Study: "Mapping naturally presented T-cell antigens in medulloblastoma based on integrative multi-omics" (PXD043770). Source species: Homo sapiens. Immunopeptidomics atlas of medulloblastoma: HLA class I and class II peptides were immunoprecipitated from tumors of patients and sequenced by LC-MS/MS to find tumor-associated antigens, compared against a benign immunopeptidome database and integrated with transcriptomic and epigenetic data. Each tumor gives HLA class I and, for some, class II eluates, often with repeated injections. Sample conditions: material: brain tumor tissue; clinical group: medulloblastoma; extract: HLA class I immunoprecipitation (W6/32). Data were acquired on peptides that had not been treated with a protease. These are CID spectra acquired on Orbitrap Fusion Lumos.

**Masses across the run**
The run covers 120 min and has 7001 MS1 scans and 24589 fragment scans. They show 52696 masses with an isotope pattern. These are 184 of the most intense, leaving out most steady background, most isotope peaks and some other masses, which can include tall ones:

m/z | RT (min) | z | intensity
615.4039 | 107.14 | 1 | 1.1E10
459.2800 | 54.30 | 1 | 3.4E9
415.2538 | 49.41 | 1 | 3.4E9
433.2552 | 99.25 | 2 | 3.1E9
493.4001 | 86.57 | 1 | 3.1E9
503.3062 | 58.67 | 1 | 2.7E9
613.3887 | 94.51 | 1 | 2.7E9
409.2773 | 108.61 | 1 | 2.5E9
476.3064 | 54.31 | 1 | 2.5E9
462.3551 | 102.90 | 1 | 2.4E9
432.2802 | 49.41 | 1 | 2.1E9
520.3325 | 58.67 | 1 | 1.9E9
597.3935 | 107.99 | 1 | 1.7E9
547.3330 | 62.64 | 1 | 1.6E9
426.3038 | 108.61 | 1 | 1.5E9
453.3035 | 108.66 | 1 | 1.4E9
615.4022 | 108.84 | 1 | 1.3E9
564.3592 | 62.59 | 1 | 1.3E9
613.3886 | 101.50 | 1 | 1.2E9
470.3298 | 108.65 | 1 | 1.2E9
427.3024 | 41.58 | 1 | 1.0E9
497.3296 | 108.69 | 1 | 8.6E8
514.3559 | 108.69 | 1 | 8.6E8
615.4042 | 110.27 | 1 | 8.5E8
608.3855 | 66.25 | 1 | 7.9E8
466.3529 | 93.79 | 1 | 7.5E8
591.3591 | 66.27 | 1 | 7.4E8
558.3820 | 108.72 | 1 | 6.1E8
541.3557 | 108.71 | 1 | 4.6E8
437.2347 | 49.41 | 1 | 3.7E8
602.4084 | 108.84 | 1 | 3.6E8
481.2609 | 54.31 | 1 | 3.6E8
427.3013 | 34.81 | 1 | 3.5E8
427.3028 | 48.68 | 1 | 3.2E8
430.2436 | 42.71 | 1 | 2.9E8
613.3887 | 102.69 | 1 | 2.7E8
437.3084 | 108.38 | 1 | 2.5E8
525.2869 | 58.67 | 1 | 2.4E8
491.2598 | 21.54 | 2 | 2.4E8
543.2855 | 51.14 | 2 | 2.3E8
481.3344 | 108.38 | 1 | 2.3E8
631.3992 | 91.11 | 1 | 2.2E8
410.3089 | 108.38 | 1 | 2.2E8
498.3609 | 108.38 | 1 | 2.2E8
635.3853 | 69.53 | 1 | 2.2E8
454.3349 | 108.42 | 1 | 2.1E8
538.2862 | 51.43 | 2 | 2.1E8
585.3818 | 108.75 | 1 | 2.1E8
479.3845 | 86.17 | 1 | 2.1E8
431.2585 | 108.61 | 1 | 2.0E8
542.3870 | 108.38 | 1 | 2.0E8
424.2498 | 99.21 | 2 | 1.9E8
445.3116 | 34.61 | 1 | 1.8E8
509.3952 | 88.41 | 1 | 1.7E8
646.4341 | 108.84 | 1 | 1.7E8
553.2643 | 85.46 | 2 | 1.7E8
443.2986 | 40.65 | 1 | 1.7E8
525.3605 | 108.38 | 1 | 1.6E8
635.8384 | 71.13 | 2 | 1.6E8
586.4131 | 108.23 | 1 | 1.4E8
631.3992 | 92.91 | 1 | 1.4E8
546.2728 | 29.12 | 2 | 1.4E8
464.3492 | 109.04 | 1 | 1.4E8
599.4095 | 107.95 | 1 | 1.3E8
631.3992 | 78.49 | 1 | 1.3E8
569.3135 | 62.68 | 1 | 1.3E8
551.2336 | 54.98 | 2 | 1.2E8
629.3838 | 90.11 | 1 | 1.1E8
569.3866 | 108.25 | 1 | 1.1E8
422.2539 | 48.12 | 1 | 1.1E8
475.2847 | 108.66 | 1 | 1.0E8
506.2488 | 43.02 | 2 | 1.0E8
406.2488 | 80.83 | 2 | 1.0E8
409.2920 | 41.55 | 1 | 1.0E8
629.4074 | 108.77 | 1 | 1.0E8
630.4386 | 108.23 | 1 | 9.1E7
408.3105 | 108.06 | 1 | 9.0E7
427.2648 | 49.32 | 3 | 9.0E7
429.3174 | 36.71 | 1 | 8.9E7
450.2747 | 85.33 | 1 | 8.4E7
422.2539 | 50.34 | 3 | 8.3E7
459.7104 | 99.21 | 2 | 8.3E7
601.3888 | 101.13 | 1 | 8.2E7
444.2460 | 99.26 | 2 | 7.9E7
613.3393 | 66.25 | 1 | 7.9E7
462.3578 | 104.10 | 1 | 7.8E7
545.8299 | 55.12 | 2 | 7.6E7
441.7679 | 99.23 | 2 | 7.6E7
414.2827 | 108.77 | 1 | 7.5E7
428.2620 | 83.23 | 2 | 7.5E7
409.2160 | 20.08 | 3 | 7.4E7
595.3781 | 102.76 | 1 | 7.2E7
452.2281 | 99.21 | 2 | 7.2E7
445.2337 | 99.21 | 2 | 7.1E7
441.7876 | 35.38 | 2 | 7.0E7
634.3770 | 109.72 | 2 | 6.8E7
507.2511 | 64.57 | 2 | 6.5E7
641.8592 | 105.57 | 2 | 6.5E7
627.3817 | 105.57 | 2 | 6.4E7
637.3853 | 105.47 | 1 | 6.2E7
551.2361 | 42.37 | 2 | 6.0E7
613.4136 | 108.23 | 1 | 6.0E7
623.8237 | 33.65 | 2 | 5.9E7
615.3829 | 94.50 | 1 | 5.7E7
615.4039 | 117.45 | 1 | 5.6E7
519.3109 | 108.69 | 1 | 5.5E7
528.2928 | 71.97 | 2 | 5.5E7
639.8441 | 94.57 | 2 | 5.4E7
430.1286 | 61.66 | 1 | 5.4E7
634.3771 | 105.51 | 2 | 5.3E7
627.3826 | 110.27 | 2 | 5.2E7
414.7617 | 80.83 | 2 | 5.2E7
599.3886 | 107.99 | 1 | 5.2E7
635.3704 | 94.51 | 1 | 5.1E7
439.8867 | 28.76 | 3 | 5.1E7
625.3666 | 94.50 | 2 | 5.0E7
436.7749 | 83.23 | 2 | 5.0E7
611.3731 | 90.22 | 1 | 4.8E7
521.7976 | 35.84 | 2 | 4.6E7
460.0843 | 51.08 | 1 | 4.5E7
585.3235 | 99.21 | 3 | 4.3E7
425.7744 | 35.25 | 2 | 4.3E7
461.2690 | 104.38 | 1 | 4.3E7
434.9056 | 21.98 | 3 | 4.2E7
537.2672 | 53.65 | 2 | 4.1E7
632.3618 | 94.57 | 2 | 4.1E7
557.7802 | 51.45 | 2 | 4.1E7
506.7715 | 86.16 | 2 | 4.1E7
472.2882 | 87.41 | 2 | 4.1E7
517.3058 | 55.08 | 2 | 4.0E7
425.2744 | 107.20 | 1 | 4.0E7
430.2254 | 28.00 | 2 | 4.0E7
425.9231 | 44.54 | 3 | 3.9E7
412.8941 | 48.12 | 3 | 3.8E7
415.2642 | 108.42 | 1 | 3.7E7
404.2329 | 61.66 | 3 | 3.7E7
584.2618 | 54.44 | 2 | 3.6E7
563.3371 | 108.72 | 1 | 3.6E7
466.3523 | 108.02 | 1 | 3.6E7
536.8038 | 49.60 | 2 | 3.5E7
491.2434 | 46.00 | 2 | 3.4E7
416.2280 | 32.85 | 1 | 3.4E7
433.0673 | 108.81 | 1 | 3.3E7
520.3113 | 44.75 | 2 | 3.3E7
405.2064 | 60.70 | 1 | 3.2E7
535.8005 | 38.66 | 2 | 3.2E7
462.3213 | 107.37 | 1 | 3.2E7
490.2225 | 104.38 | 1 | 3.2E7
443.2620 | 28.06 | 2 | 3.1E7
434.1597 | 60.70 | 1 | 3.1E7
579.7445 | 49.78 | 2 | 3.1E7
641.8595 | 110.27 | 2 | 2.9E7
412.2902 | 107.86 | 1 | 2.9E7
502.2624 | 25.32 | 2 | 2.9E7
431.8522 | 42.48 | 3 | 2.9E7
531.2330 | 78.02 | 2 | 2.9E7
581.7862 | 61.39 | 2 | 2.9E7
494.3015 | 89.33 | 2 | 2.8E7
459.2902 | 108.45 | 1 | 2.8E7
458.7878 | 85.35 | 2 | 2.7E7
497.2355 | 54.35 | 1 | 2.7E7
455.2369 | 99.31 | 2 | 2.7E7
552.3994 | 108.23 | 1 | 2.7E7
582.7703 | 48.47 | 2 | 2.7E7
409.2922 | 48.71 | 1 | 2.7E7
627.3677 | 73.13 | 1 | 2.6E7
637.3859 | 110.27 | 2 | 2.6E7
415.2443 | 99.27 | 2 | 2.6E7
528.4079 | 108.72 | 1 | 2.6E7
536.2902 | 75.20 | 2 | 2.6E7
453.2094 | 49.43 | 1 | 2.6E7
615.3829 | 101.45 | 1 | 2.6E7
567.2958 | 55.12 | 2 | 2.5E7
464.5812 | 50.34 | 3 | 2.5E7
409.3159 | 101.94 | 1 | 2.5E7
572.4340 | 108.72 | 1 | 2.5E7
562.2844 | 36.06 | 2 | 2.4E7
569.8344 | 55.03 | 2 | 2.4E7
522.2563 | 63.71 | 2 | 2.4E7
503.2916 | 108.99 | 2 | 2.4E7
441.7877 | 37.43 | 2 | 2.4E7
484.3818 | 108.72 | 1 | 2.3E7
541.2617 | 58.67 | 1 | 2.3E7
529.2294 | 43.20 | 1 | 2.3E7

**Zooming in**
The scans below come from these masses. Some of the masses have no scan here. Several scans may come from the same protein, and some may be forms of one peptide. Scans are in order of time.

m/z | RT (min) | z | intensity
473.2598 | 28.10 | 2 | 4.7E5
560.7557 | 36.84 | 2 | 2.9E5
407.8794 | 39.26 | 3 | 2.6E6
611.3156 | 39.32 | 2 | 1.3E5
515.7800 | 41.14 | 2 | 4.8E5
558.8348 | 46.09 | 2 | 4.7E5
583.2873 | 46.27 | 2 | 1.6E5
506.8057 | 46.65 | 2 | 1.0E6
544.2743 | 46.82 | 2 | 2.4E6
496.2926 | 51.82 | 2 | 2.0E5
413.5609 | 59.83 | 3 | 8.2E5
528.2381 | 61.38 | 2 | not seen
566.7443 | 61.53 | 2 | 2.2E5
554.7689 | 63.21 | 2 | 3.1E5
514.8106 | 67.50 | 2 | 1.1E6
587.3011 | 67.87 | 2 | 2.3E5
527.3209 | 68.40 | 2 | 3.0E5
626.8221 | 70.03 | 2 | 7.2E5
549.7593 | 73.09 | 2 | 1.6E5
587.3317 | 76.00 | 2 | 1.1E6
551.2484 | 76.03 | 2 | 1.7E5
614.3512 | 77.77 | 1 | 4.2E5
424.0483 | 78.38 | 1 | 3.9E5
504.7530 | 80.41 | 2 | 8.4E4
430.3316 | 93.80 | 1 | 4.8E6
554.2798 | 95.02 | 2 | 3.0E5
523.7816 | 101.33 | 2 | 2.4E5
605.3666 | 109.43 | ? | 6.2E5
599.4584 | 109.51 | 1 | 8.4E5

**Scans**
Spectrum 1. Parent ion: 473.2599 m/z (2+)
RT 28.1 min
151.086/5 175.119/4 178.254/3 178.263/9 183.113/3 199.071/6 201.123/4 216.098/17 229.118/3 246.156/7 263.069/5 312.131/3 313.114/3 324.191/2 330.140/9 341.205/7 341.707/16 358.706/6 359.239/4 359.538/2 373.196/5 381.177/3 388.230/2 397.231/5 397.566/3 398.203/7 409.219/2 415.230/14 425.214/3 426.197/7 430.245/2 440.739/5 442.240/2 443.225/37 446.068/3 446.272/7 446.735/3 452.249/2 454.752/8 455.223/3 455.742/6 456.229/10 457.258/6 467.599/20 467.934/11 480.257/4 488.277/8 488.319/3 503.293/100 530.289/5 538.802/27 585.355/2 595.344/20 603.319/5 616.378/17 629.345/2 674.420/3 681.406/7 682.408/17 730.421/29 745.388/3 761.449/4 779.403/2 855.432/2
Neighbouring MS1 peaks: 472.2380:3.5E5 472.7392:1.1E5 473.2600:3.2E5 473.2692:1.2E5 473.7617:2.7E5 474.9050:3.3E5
Identified fragments:
175.119,y1 +R
246.156,y2 +A
359.239,y3 +I
446.272,y4 +S
503.293,y5 +G
616.378,y6 +I
730.421,y7 +N
216.098,b2 +TN
330.140,b3 +N
443.225,b4 +I
199.071,b2-NH3
312.131,b3-H2O
313.114,b3-NH3
425.214,b4-H2O
426.197,b4-NH3
415.230,a4
183.113,int SI-H2O
201.123,int SI
Sequence: TNNIGSIAR (99%)

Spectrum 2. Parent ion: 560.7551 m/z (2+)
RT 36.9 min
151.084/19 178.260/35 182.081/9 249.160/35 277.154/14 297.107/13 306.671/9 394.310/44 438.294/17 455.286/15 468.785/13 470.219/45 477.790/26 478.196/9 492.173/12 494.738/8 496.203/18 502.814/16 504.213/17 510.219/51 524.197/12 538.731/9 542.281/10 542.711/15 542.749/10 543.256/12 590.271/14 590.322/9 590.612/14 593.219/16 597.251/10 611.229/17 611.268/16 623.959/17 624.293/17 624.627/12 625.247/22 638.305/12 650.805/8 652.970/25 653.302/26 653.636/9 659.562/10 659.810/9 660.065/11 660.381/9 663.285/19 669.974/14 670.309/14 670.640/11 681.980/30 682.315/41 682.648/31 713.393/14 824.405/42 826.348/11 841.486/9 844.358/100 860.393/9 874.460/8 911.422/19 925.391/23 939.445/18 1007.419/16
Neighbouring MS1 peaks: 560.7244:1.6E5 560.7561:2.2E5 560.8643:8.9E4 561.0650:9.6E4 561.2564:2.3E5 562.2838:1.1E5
Identified fragments:
182.081,y1 +Y
297.107,y2 +D
844.358,y7
1007.419,y8 +Y
504.213,y8^2
277.154,b2 +IY
824.405,b7
470.219,b8^2 +D
826.348,y7-H2O
249.160,a2
Sequence: IYGRNGYDY (95%)

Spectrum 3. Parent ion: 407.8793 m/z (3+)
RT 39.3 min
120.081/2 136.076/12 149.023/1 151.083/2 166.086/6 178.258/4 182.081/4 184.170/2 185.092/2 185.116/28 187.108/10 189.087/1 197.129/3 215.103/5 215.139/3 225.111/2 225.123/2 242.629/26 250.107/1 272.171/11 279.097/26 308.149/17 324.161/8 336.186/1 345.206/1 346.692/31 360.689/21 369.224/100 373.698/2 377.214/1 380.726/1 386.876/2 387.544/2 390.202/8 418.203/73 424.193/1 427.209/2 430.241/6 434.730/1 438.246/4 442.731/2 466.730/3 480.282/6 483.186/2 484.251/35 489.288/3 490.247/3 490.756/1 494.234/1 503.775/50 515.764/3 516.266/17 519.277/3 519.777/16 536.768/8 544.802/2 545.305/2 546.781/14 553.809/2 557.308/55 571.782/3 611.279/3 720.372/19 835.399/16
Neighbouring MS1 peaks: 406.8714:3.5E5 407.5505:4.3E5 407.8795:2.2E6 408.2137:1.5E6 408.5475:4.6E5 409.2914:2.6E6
Identified fragments:
272.171,y2 +PR
369.224,y3 +P
185.116,y3^2
484.251,y4 +D
242.629,y4^2
324.161,y5^2 +Y
427.209,b7^2
225.123,b2-H2O
557.308,b5-H2O
720.372,b6-H2O
360.689,b6-H2O^2
835.399,b7-H2O
418.203,b7-H2O^2
466.730,b8-H2O^2
215.139,a2
279.097,int YD
483.186,int GFYD
120.081,immonium F
136.076,immonium Y
Sequence: EIKGFYDPPR (99%)

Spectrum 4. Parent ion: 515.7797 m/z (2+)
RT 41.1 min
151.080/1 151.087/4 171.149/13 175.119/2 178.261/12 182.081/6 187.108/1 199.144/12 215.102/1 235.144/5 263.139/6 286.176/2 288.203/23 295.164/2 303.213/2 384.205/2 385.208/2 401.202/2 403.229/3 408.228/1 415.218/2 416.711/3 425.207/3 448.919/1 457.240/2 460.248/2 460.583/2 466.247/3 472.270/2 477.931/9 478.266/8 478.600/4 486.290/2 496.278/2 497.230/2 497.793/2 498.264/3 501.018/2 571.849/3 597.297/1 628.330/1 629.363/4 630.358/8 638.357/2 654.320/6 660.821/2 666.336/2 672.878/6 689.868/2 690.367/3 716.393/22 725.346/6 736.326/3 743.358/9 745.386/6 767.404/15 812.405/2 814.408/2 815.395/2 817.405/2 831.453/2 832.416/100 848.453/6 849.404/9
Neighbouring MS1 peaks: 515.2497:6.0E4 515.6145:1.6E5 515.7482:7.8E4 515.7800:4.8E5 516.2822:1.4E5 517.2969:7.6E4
Identified fragments:
175.119,y1 +R
288.203,y2 +L
403.229,y3 +D
630.358,y5 +LN
745.386,y6 +D
832.416,y7 +S
416.711,y7^2
466.247,y8^2 +V
199.144,b2 +VV
286.176,b3 +S
401.202,b4 +D
628.330,b6 +LN
743.358,b7 +D
814.408,y7-H2O
815.395,y7-NH3
457.240,y8-H2O^2
496.278,b5-H2O
725.346,b7-H2O
171.149,a2
187.108,int VS
415.218,int VSDL
Sequence: VVSDLNDLR (99%)

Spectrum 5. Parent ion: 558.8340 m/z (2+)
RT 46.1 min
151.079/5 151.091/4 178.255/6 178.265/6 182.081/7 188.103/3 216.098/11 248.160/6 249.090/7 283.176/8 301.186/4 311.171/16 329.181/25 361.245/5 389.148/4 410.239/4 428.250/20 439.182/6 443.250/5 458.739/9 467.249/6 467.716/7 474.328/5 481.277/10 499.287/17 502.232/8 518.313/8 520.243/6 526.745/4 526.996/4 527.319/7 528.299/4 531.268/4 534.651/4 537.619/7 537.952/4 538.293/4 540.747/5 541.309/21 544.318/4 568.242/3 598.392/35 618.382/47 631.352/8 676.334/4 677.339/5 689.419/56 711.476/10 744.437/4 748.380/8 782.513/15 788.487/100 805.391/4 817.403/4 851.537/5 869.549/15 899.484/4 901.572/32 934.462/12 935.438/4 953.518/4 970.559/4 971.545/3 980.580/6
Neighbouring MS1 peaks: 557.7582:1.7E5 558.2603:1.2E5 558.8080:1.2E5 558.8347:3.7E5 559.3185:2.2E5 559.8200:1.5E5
Identified fragments:
248.160,y2 +TK
361.245,y3 +I
474.328,y4 +L
618.382,y6 +GS
689.419,y7 +A
788.487,y8 +V
901.572,y9 +I
216.098,b2 +NT
329.181,b3 +I
428.250,b4 +V
499.287,b5 +A
970.559,b10
311.171,b3-H2O
410.239,b4-H2O
481.277,b5-H2O
538.293,b6-H2O
188.103,a2
301.186,a3
Sequence: NTIVAGSLITK (99%)

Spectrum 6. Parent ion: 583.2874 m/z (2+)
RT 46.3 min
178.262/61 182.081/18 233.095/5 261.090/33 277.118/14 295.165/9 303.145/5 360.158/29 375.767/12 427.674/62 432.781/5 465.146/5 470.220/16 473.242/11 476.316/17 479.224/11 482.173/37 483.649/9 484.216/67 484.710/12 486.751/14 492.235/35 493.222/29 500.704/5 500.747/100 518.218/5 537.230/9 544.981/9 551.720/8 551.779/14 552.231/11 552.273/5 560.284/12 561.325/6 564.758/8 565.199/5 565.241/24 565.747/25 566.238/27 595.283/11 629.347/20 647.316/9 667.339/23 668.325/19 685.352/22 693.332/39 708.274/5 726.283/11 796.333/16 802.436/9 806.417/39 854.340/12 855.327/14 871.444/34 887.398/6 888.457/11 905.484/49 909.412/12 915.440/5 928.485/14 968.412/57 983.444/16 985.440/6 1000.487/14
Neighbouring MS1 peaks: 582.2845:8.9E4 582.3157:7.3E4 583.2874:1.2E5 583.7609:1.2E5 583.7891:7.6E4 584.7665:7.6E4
Identified fragments:
537.230,y4
693.332,y5 +R
806.417,y6 +I
905.484,y7 +V
261.090,b2 +ME
360.158,b3 +V
473.242,b4 +I
629.347,b5 +R
871.444,b7 +NQ
1000.487,b8 +E
500.747,b8^2
277.118,y2-H2O
888.457,y7-NH3
492.235,b8-NH3^2
233.095,a2
Sequence: MEVIRNQEF (99%)

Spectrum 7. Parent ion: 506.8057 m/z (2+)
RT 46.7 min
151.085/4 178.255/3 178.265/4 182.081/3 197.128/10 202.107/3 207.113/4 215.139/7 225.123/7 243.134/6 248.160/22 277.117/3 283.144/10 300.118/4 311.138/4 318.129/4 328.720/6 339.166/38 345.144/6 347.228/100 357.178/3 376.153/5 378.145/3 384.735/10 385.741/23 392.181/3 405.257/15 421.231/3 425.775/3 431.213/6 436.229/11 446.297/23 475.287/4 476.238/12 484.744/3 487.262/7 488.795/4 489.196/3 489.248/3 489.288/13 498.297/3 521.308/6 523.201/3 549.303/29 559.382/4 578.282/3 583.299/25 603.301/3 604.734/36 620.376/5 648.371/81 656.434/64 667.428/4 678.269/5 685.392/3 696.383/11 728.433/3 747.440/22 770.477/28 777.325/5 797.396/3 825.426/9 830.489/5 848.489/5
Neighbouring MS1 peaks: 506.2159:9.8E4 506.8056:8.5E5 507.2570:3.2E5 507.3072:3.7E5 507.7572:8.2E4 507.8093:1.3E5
Identified fragments:
248.160,y2 +TK
347.228,y3 +V
446.297,y4 +V
559.382,y5 +L
656.434,y6 +P
328.720,y6^2
770.477,y7 +N
385.741,y7^2
243.134,b2 +EI
357.178,b3 +N
225.123,b2-H2O
339.166,b3-H2O
549.303,b5-H2O
648.371,b6-H2O
747.440,b7-H2O
848.489,b8-H2O
215.139,a2
Sequence: EINPLVVTK (99%)

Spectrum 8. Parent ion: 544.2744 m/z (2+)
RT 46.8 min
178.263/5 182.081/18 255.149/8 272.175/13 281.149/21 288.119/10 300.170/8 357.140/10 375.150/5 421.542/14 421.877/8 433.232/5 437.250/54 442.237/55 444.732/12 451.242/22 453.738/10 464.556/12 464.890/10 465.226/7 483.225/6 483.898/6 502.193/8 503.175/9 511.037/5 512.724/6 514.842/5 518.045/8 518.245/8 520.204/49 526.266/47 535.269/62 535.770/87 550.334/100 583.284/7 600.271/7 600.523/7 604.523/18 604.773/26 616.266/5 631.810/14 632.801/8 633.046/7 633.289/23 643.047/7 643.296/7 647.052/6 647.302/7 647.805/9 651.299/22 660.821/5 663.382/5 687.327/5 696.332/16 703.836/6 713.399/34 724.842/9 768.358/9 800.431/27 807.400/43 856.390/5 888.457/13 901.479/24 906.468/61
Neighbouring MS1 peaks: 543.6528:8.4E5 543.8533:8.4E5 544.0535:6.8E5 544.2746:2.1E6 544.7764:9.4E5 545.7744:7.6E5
Identified fragments:
182.081,y1 +Y
281.149,y2 +V
437.250,y3 +R
550.334,y4 +I
713.399,y5 +Y
800.431,y6 +S
901.479,y7 +T
451.242,y7^2
288.119,b3 +GET
375.150,b4 +S
651.299,b6 +YI
807.400,b7 +R
906.468,b8 +V
453.738,b8^2
442.237,y7-H2O^2
357.140,b4-H2O
520.204,b5-H2O
633.289,b6-H2O
888.457,b8-H2O
444.732,b8-H2O^2
535.269,p-H2O^2
Sequence: GETSYIRVY (99%)

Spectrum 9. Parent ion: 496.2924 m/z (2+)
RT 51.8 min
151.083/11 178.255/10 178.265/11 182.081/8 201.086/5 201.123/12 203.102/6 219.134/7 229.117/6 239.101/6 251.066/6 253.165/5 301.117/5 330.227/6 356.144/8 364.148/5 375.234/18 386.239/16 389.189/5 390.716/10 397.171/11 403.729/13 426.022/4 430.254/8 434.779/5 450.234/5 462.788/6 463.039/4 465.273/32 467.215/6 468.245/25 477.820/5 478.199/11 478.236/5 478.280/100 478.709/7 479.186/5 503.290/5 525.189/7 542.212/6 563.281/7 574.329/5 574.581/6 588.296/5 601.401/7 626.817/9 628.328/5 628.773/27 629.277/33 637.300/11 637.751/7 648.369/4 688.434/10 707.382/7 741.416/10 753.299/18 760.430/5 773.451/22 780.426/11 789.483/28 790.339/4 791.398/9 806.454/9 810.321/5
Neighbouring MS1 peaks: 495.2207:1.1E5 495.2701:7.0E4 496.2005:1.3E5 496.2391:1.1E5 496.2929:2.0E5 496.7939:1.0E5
Identified fragments:
219.134,y2 +SL
375.234,y3 +R
601.401,y5 +LL
688.434,y6 +S
789.483,y7 +T
203.102,b2 +TT
773.451,b7
201.123,y2-H2O
386.239,y7-H2O^2
Sequence: TTTSLLRSL (99%)

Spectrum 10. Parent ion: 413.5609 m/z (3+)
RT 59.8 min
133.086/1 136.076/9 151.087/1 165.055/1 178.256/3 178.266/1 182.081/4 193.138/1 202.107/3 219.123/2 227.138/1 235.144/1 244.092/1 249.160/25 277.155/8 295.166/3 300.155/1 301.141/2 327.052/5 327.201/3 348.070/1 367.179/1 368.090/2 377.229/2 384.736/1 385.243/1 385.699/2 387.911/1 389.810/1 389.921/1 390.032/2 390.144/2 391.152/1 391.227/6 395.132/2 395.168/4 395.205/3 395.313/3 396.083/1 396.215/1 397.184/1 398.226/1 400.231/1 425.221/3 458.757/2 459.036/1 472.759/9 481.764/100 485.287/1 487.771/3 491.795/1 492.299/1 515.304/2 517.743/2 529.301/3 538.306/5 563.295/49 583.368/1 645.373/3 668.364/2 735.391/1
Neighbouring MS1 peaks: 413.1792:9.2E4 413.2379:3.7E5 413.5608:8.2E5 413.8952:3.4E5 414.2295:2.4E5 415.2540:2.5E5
Identified fragments:
182.081,y1 +Y
295.166,y2 +L
735.391,y5 +FRH
425.221,y6^2 +N
481.764,y7^2 +I
563.295,y8^2 +Y
277.155,b2 +LY
472.759,b7^2
529.301,b8^2 +L
249.160,a2
136.076,immonium Y
Sequence: LYINFRHLY (60%) or IYLRFHNLY (40%)
Another sequence also explains some of the peaks.

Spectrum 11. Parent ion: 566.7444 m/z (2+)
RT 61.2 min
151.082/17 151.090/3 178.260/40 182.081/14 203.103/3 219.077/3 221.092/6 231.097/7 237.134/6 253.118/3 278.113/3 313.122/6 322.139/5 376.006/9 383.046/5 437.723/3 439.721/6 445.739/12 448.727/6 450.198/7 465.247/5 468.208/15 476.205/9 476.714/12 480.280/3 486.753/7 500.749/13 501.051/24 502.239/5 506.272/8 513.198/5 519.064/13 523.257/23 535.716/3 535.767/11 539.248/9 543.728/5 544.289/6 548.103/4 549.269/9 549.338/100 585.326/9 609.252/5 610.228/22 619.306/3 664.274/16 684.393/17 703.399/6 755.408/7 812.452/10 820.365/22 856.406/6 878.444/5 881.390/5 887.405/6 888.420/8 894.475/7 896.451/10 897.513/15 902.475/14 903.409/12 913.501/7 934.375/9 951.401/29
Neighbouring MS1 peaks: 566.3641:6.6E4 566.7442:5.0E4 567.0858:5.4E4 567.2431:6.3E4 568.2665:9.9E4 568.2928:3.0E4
Identified fragments:
182.081,y1 +Y
313.122,y2 +M
523.257,y4 +PL
278.113,b2 +NY
610.228,b5 +GM[Oxidation]Q
820.365,b7 +PL
951.401,b8 +M
887.405,b8-CH4SO
934.375,b8-NH3
Sequence: NYGM[Oxidation]QPLMY (99%)
Looks chimeric with: TEFFQKLGY/2 at m/z 566.79, with b2 231.097, y4 480.280, y6 755.408, b7 894.475, y7 902.475

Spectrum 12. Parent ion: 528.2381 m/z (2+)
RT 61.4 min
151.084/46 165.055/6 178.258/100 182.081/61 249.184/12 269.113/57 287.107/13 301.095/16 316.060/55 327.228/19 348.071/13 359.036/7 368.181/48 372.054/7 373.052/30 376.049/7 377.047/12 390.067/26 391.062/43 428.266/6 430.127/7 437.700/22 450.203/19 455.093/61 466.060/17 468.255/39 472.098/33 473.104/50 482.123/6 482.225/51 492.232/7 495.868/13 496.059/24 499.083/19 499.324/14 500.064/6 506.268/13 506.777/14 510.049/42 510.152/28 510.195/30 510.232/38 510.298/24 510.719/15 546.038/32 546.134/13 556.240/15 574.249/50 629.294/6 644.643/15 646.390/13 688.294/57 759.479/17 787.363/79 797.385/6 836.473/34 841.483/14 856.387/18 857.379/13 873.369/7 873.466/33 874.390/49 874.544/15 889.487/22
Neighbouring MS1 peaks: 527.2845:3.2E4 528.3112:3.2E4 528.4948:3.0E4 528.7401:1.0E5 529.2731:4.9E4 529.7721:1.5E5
Identified fragments:
182.081,y1 +Y
269.113,y2 +S
368.181,y3 +V
482.225,y4 +N
629.294,y5 +F
797.385,y7 +PA
574.249,b5
688.294,b6 +N
787.363,b7 +V
874.390,b8 +S
556.240,b5-H2O
856.387,b8-H2O
Sequence: EEPAFNVSY (99%)

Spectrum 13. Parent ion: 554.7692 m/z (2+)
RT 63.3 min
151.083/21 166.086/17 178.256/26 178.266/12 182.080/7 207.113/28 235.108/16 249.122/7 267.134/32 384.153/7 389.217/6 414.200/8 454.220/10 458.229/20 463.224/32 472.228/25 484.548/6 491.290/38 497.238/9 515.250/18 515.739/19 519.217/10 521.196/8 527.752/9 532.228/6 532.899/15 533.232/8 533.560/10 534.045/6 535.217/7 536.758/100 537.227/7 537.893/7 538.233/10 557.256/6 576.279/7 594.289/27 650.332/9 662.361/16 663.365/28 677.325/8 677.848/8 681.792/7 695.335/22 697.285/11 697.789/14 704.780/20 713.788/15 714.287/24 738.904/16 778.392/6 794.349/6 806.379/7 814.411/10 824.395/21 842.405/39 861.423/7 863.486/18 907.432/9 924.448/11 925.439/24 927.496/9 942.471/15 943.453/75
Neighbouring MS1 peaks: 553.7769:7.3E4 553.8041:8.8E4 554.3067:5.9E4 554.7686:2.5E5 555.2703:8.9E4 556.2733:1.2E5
Identified fragments:
166.086,y1 +F
267.134,y2 +T
414.200,y3 +F
515.250,y4 +T
594.289,b5
695.335,b6 +T
842.405,b7 +F
943.453,b8 +T
472.228,b8^2
249.122,y2-H2O
497.238,y4-H2O
576.279,b5-H2O
677.325,b6-H2O
824.395,b7-H2O
925.439,b8-H2O
463.224,b8-H2O^2
814.411,a7
Sequence: EEHVVTFTF (99%)

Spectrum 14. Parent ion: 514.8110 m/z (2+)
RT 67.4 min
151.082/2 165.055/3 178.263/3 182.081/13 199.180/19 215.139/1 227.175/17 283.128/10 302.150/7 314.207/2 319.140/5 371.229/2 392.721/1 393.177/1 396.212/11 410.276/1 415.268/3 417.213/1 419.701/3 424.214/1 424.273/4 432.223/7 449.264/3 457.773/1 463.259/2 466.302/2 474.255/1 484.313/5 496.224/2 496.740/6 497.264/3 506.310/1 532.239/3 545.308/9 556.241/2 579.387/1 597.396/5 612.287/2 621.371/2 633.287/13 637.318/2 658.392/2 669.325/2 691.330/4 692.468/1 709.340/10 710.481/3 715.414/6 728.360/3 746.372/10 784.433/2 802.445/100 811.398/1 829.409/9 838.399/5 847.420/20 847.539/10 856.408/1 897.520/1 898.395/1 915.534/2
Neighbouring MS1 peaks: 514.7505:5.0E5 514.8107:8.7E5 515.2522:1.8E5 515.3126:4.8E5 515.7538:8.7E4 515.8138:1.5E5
Identified fragments:
182.081,y1 +Y
319.140,y2 +H
432.223,y3 +L
545.308,y4 +L
658.392,y5 +L
715.414,y6 +G
802.445,y7 +S
915.534,y8 +I
227.175,b2 +II
314.207,b3 +S
371.229,b4 +G
484.313,b5 +L
597.396,b6 +L
710.481,b7 +L
847.539,b8 +H
424.273,b8^2
784.433,y7-H2O
392.721,y7-H2O^2
897.520,y8-H2O
449.264,y8-H2O^2
466.302,b5-H2O
579.387,b6-H2O
692.468,b7-H2O
415.268,b8-H2O^2
199.180,a2
Sequence: IISGLLLHY (99%)
Looks chimeric with: ATFPDTLTY/2 at m/z 514.75, with y2 283.128, y3 396.212, b4 417.213, y4 497.264, b5 532.239, y5 612.287, b6 633.287, y6 709.340, b7 746.372, b8 847.420, y7 856.408

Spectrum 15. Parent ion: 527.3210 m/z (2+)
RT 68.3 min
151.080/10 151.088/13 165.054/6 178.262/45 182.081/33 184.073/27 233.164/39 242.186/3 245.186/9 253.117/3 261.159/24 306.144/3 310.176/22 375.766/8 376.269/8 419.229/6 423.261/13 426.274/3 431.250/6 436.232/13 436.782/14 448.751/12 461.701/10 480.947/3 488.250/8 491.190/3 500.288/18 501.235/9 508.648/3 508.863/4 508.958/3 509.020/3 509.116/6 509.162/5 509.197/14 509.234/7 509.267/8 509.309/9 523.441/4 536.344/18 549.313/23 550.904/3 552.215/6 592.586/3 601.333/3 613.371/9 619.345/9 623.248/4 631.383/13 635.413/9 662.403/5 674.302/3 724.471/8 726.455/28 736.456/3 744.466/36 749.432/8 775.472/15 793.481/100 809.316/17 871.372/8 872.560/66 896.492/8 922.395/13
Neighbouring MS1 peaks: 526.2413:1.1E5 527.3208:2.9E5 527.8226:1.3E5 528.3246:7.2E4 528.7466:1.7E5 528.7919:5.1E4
Identified fragments:
182.081,y1 +Y
310.176,y2 +K
423.261,y3 +L
536.344,y4 +I
635.413,y5 +V
736.456,y6 +T
793.481,y7 +G
261.159,b2 +LF
419.229,b4 +GT
631.383,b6 +VI
744.466,b7 +L
872.560,b8 +K
436.782,b8^2
775.472,y7-H2O
500.288,b5-H2O
613.371,b6-H2O
726.455,b7-H2O
233.164,a2
242.186,int LK
306.144,int FGT
Sequence: LFGTVILKY (99%)

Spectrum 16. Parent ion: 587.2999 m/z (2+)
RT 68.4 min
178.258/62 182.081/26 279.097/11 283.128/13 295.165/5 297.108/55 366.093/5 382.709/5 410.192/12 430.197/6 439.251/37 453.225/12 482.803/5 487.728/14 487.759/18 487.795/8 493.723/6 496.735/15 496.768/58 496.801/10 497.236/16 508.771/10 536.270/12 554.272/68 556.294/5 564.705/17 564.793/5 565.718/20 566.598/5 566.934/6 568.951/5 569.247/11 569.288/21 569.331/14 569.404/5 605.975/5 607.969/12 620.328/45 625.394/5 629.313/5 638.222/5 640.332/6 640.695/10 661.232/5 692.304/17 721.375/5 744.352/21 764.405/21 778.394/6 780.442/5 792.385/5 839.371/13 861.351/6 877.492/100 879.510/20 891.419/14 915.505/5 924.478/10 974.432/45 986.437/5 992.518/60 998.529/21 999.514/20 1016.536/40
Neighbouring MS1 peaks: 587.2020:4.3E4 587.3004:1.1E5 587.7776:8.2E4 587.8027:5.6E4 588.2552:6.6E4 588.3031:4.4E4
Identified fragments:
182.081,y1 +Y
297.108,y2 +D
410.192,y3 +L
620.328,y5 +PL
721.375,y6 +T
453.225,b4
554.272,b5 +T
764.405,b7 +PL
382.709,b7^2
877.492,b8 +L
439.251,b8^2
992.518,b9 +D
496.768,b9^2
279.097,y2-H2O
487.759,b9-H2O^2
Sequence: HFPATPLLDY (99%)

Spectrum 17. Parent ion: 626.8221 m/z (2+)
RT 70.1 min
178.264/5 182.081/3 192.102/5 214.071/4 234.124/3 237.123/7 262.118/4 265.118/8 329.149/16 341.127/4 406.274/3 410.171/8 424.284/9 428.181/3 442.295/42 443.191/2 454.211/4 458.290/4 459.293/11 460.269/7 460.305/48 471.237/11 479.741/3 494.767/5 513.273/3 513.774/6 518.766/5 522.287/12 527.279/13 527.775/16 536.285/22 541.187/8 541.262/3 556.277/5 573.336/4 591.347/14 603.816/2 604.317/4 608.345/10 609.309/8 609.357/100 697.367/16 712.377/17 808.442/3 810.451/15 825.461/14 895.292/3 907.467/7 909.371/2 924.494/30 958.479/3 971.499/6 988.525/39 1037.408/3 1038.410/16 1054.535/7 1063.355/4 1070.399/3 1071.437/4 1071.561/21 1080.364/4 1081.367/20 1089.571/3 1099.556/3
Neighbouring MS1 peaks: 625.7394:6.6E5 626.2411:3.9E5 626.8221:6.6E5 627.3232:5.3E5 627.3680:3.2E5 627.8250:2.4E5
Identified fragments:
182.081,y1 +Y
329.149,y2 +F
443.191,y3 +N
556.277,y4 +I
712.377,y5 +R
825.461,y6 +L
988.525,y7 +Y
494.767,y7^2
1089.571,y8 +T
265.118,b2 +YT
428.181,b3 +Y
541.262,b4 +L
697.367,b5 +R
810.451,b6 +I
924.494,b7 +N
1071.561,b8 +F
536.285,b8^2
808.442,y6-NH3
971.499,y7-NH3
410.171,b3-H2O
907.467,b7-NH3
1054.535,b8-NH3
527.279,b8-H2O^2
527.775,b8-NH3^2
237.123,a2
513.273,a4
234.124,int NF-CO
262.118,int NF
Sequence: YTYLRINFY (99%)

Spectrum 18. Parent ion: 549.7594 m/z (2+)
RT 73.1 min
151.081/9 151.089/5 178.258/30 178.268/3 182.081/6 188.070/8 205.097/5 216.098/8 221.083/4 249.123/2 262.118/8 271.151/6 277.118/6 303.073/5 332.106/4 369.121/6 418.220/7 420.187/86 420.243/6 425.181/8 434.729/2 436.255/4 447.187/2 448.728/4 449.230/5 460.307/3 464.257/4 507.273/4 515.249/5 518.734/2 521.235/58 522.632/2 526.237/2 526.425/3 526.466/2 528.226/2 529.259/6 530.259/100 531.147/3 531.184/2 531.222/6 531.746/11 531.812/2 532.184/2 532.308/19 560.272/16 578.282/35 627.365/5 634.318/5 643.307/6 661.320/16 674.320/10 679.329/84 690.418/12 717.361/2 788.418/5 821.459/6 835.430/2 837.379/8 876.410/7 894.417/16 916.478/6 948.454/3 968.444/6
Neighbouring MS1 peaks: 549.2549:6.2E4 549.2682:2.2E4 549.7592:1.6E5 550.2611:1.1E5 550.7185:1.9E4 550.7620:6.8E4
Identified fragments:
205.097,y1 +W
420.187,y3 +SQ
521.235,y4 +T
634.318,y5 +L
578.282,b5
679.329,b6 +T
894.417,b8 +SQ
447.187,b4-H2O
560.272,b5-H2O
661.320,b6-H2O
876.410,b8-H2O
216.098,int SQ
Sequence: TESFLTSQW (99%)

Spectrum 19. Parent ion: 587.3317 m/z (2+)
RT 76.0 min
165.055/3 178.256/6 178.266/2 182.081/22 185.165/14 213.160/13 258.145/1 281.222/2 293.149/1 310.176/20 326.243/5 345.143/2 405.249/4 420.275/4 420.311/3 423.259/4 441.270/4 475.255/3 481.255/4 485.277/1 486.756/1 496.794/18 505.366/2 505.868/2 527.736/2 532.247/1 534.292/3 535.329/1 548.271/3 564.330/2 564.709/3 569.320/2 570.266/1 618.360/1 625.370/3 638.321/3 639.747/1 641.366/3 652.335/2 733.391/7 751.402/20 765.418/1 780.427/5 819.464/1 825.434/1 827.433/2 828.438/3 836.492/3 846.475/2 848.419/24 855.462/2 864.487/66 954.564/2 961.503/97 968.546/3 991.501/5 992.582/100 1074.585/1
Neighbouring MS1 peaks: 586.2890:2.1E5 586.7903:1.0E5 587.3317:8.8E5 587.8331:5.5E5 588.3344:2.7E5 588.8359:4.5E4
Identified fragments:
182.081,y1 +Y
310.176,y2 +K
423.259,y3 +L
733.391,y5 +FY
848.419,y6 +D
961.503,y7 +I
481.255,y7^2
1074.585,y8 +I
213.160,b2 +VI
326.243,b3 +I
441.270,b4 +D
751.402,b6 +FY
864.487,b7 +L
992.582,b8 +K
496.794,b8^2
293.149,y2-NH3
405.249,y3-H2O
846.475,b7-H2O
185.165,a2
836.492,a7
Sequence: VIIDFYLKY (99%)

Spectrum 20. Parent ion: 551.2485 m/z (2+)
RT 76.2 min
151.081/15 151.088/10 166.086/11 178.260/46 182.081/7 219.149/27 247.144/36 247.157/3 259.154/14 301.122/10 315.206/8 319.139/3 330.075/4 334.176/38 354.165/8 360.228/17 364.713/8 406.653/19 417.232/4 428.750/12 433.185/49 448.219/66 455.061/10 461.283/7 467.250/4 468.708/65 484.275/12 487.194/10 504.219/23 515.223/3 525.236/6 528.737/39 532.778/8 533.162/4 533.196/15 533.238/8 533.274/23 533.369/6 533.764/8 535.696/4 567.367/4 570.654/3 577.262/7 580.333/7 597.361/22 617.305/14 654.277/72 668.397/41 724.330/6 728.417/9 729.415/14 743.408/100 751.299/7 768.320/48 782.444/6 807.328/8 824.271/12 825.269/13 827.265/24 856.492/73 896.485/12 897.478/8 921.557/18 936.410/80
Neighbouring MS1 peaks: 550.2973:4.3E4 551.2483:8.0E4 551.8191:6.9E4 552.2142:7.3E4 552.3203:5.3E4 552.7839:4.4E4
Identified fragments:
166.086,y1 +F
334.176,y3 +PA
448.219,y4 +N
577.262,y5 +E
724.330,y6 +F
525.236,b4
654.277,b5 +E
768.320,b6 +N
936.410,b8 +PA
751.299,b6-NH3
Sequence: TEFFENPAF (99%)
Looks chimeric with: VFLPIHITY/2 at m/z 551.82, with y1 182.081, b2 247.144, b3 360.228, y4 533.274, y6 743.408, y7 856.492, b8 921.557

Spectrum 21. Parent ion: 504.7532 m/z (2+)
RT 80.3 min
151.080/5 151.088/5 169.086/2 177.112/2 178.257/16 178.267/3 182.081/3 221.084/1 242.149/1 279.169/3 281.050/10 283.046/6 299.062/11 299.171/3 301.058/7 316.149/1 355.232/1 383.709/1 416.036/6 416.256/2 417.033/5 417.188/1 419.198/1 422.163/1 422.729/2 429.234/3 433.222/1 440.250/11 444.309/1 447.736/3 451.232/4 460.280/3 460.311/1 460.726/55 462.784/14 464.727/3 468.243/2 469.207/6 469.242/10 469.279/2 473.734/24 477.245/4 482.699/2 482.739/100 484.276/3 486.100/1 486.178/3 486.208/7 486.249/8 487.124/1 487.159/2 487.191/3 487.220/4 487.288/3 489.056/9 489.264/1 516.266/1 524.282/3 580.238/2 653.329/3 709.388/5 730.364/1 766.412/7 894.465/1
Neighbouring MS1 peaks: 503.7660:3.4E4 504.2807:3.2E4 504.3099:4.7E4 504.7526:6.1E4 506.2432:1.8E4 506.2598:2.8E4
Identified fragments: -
Sequence: no confident match

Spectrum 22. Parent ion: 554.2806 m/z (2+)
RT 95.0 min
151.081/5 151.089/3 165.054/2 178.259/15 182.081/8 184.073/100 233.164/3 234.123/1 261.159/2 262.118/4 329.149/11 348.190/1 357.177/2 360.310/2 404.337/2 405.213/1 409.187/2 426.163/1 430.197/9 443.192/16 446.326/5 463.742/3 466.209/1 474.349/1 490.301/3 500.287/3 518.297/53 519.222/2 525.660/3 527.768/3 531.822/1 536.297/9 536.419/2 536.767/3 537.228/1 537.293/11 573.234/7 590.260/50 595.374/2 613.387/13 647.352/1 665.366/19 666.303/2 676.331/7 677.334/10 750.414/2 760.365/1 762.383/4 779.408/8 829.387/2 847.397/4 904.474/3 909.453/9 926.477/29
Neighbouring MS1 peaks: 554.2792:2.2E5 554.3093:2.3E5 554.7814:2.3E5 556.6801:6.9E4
Identified fragments:
182.081,y1 +Y
329.149,y2 +F
443.192,y3 +N
590.260,y4 +F
760.365,y6 +GL
847.397,y7 +S
261.159,b2 +FI
348.190,b3 +S
405.213,b4 +G
518.297,b5 +L
665.366,b6 +F
779.408,b7 +N
926.477,b8 +F
426.163,y3-NH3
573.234,y4-NH3
829.387,y7-H2O
500.287,b5-H2O
647.352,b6-H2O
762.383,b7-NH3
909.453,b8-NH3
233.164,a2
490.301,a5
234.123,int FN-CO
262.118,int FN
409.187,int FNF
Sequence: FISGLFNFY (99%)

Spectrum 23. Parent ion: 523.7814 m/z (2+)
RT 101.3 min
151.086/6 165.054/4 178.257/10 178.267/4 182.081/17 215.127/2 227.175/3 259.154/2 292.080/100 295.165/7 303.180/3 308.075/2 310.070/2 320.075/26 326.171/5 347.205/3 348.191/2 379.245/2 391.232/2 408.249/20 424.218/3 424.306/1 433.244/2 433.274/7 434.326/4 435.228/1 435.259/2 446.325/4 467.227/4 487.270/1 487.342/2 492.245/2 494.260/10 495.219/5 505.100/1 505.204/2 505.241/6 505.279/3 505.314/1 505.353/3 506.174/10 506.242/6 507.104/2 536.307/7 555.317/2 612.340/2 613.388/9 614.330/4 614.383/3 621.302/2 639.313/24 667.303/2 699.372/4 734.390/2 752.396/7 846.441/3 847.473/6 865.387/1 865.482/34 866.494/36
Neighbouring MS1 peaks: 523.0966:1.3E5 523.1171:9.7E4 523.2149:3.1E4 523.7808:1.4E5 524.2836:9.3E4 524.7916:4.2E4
Identified fragments:
182.081,y1 +Y
295.165,y2 +L
408.249,y3 +L
555.317,y4 +F
612.340,y5 +G
699.372,y6 +S
846.441,y7 +F
348.191,b3 +SLF
435.228,b4 +S
492.245,b5 +G
639.313,b6 +F
752.396,b7 +L
865.482,b8 +L
621.302,b6-H2O
734.390,b7-H2O
847.473,b8-H2O
Sequence: SLFSGFLLY (99%)

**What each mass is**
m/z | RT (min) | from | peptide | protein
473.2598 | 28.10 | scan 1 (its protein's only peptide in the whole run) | TNNIGSIAR | PANK2 (or a close relative) (rests on one peptide)
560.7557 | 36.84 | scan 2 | IYGRNGYDY | SRSF9
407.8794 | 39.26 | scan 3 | EIKGFYDPPR | HNRNPH3
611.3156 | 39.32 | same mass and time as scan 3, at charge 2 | EIKGFYDPPR | HNRNPH3
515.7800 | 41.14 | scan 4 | VVSDLNDLR | HEATR5B (or a close relative)
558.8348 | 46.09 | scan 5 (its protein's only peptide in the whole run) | NTIVAGSLITK | PRPF40A (rests on one peptide)
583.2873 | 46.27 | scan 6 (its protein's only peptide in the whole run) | MEVIRNQEF | KLHL5 (or a close relative) (rests on one peptide)
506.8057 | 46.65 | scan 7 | EINPLVVTK | ACLY
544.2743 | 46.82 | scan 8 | GETSYIRVY | SRSF9
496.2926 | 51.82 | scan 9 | TTTSLLRSL | HEATR5B
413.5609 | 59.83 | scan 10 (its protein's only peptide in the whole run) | LYINFRHLY (uncertain) | HACD3, if the peptide is right (rests on one peptide)
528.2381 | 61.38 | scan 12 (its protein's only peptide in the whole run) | EEPAFNVSY | VOPP1 (rests on one peptide)
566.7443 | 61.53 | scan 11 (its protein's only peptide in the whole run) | NYGM[Oxidation]QPLMY | AGTPBP1 (rests on one peptide)
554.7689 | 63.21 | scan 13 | EEHVVTFTF | UBR2
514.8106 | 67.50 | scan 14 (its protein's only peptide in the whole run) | IISGLLLHY | VSIG10 (rests on one peptide)
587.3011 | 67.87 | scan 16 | HFPATPLLDY | ACLY
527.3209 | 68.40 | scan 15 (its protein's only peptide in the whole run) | LFGTVILKY | DPY19L1 (rests on one peptide)
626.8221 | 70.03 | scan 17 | YTYLRINFY | SUPT16H
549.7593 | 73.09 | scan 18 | TESFLTSQW | SORT1
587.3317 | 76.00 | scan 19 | VIIDFYLKY | SENP7 (or a close relative)
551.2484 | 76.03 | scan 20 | TEFFENPAF | ELP3
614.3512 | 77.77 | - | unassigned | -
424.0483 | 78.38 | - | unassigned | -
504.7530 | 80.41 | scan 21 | unassigned | -
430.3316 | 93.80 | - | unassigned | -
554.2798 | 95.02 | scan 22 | FISGLFNFY | ACLY
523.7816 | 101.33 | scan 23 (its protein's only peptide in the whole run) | SLFSGFLLY | C1QTNF7 (rests on one peptide)
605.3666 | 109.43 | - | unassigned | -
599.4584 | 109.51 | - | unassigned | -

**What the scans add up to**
- Scans 2 and 8: 2 peptides of Serine/arginine-rich splicing factor 9 (SRSF9, Q13242). These scans cover residues 69-77 and 175-183 of its 221 residues.
- Scans 4 and 9: 2 peptides of HEAT repeat-containing protein 5B (HEATR5B, Q9P2D3). These scans cover residues 709-717 and 1378-1386 of its 2071 residues. 1 of the peptides could also come from a close relative.
- Scans 7, 16 and 22: 3 peptides of ATP-citrate synthase (ACLY, P53396). These scans cover residues 184-192, 201-209 and 997-1006 of its 1101 residues.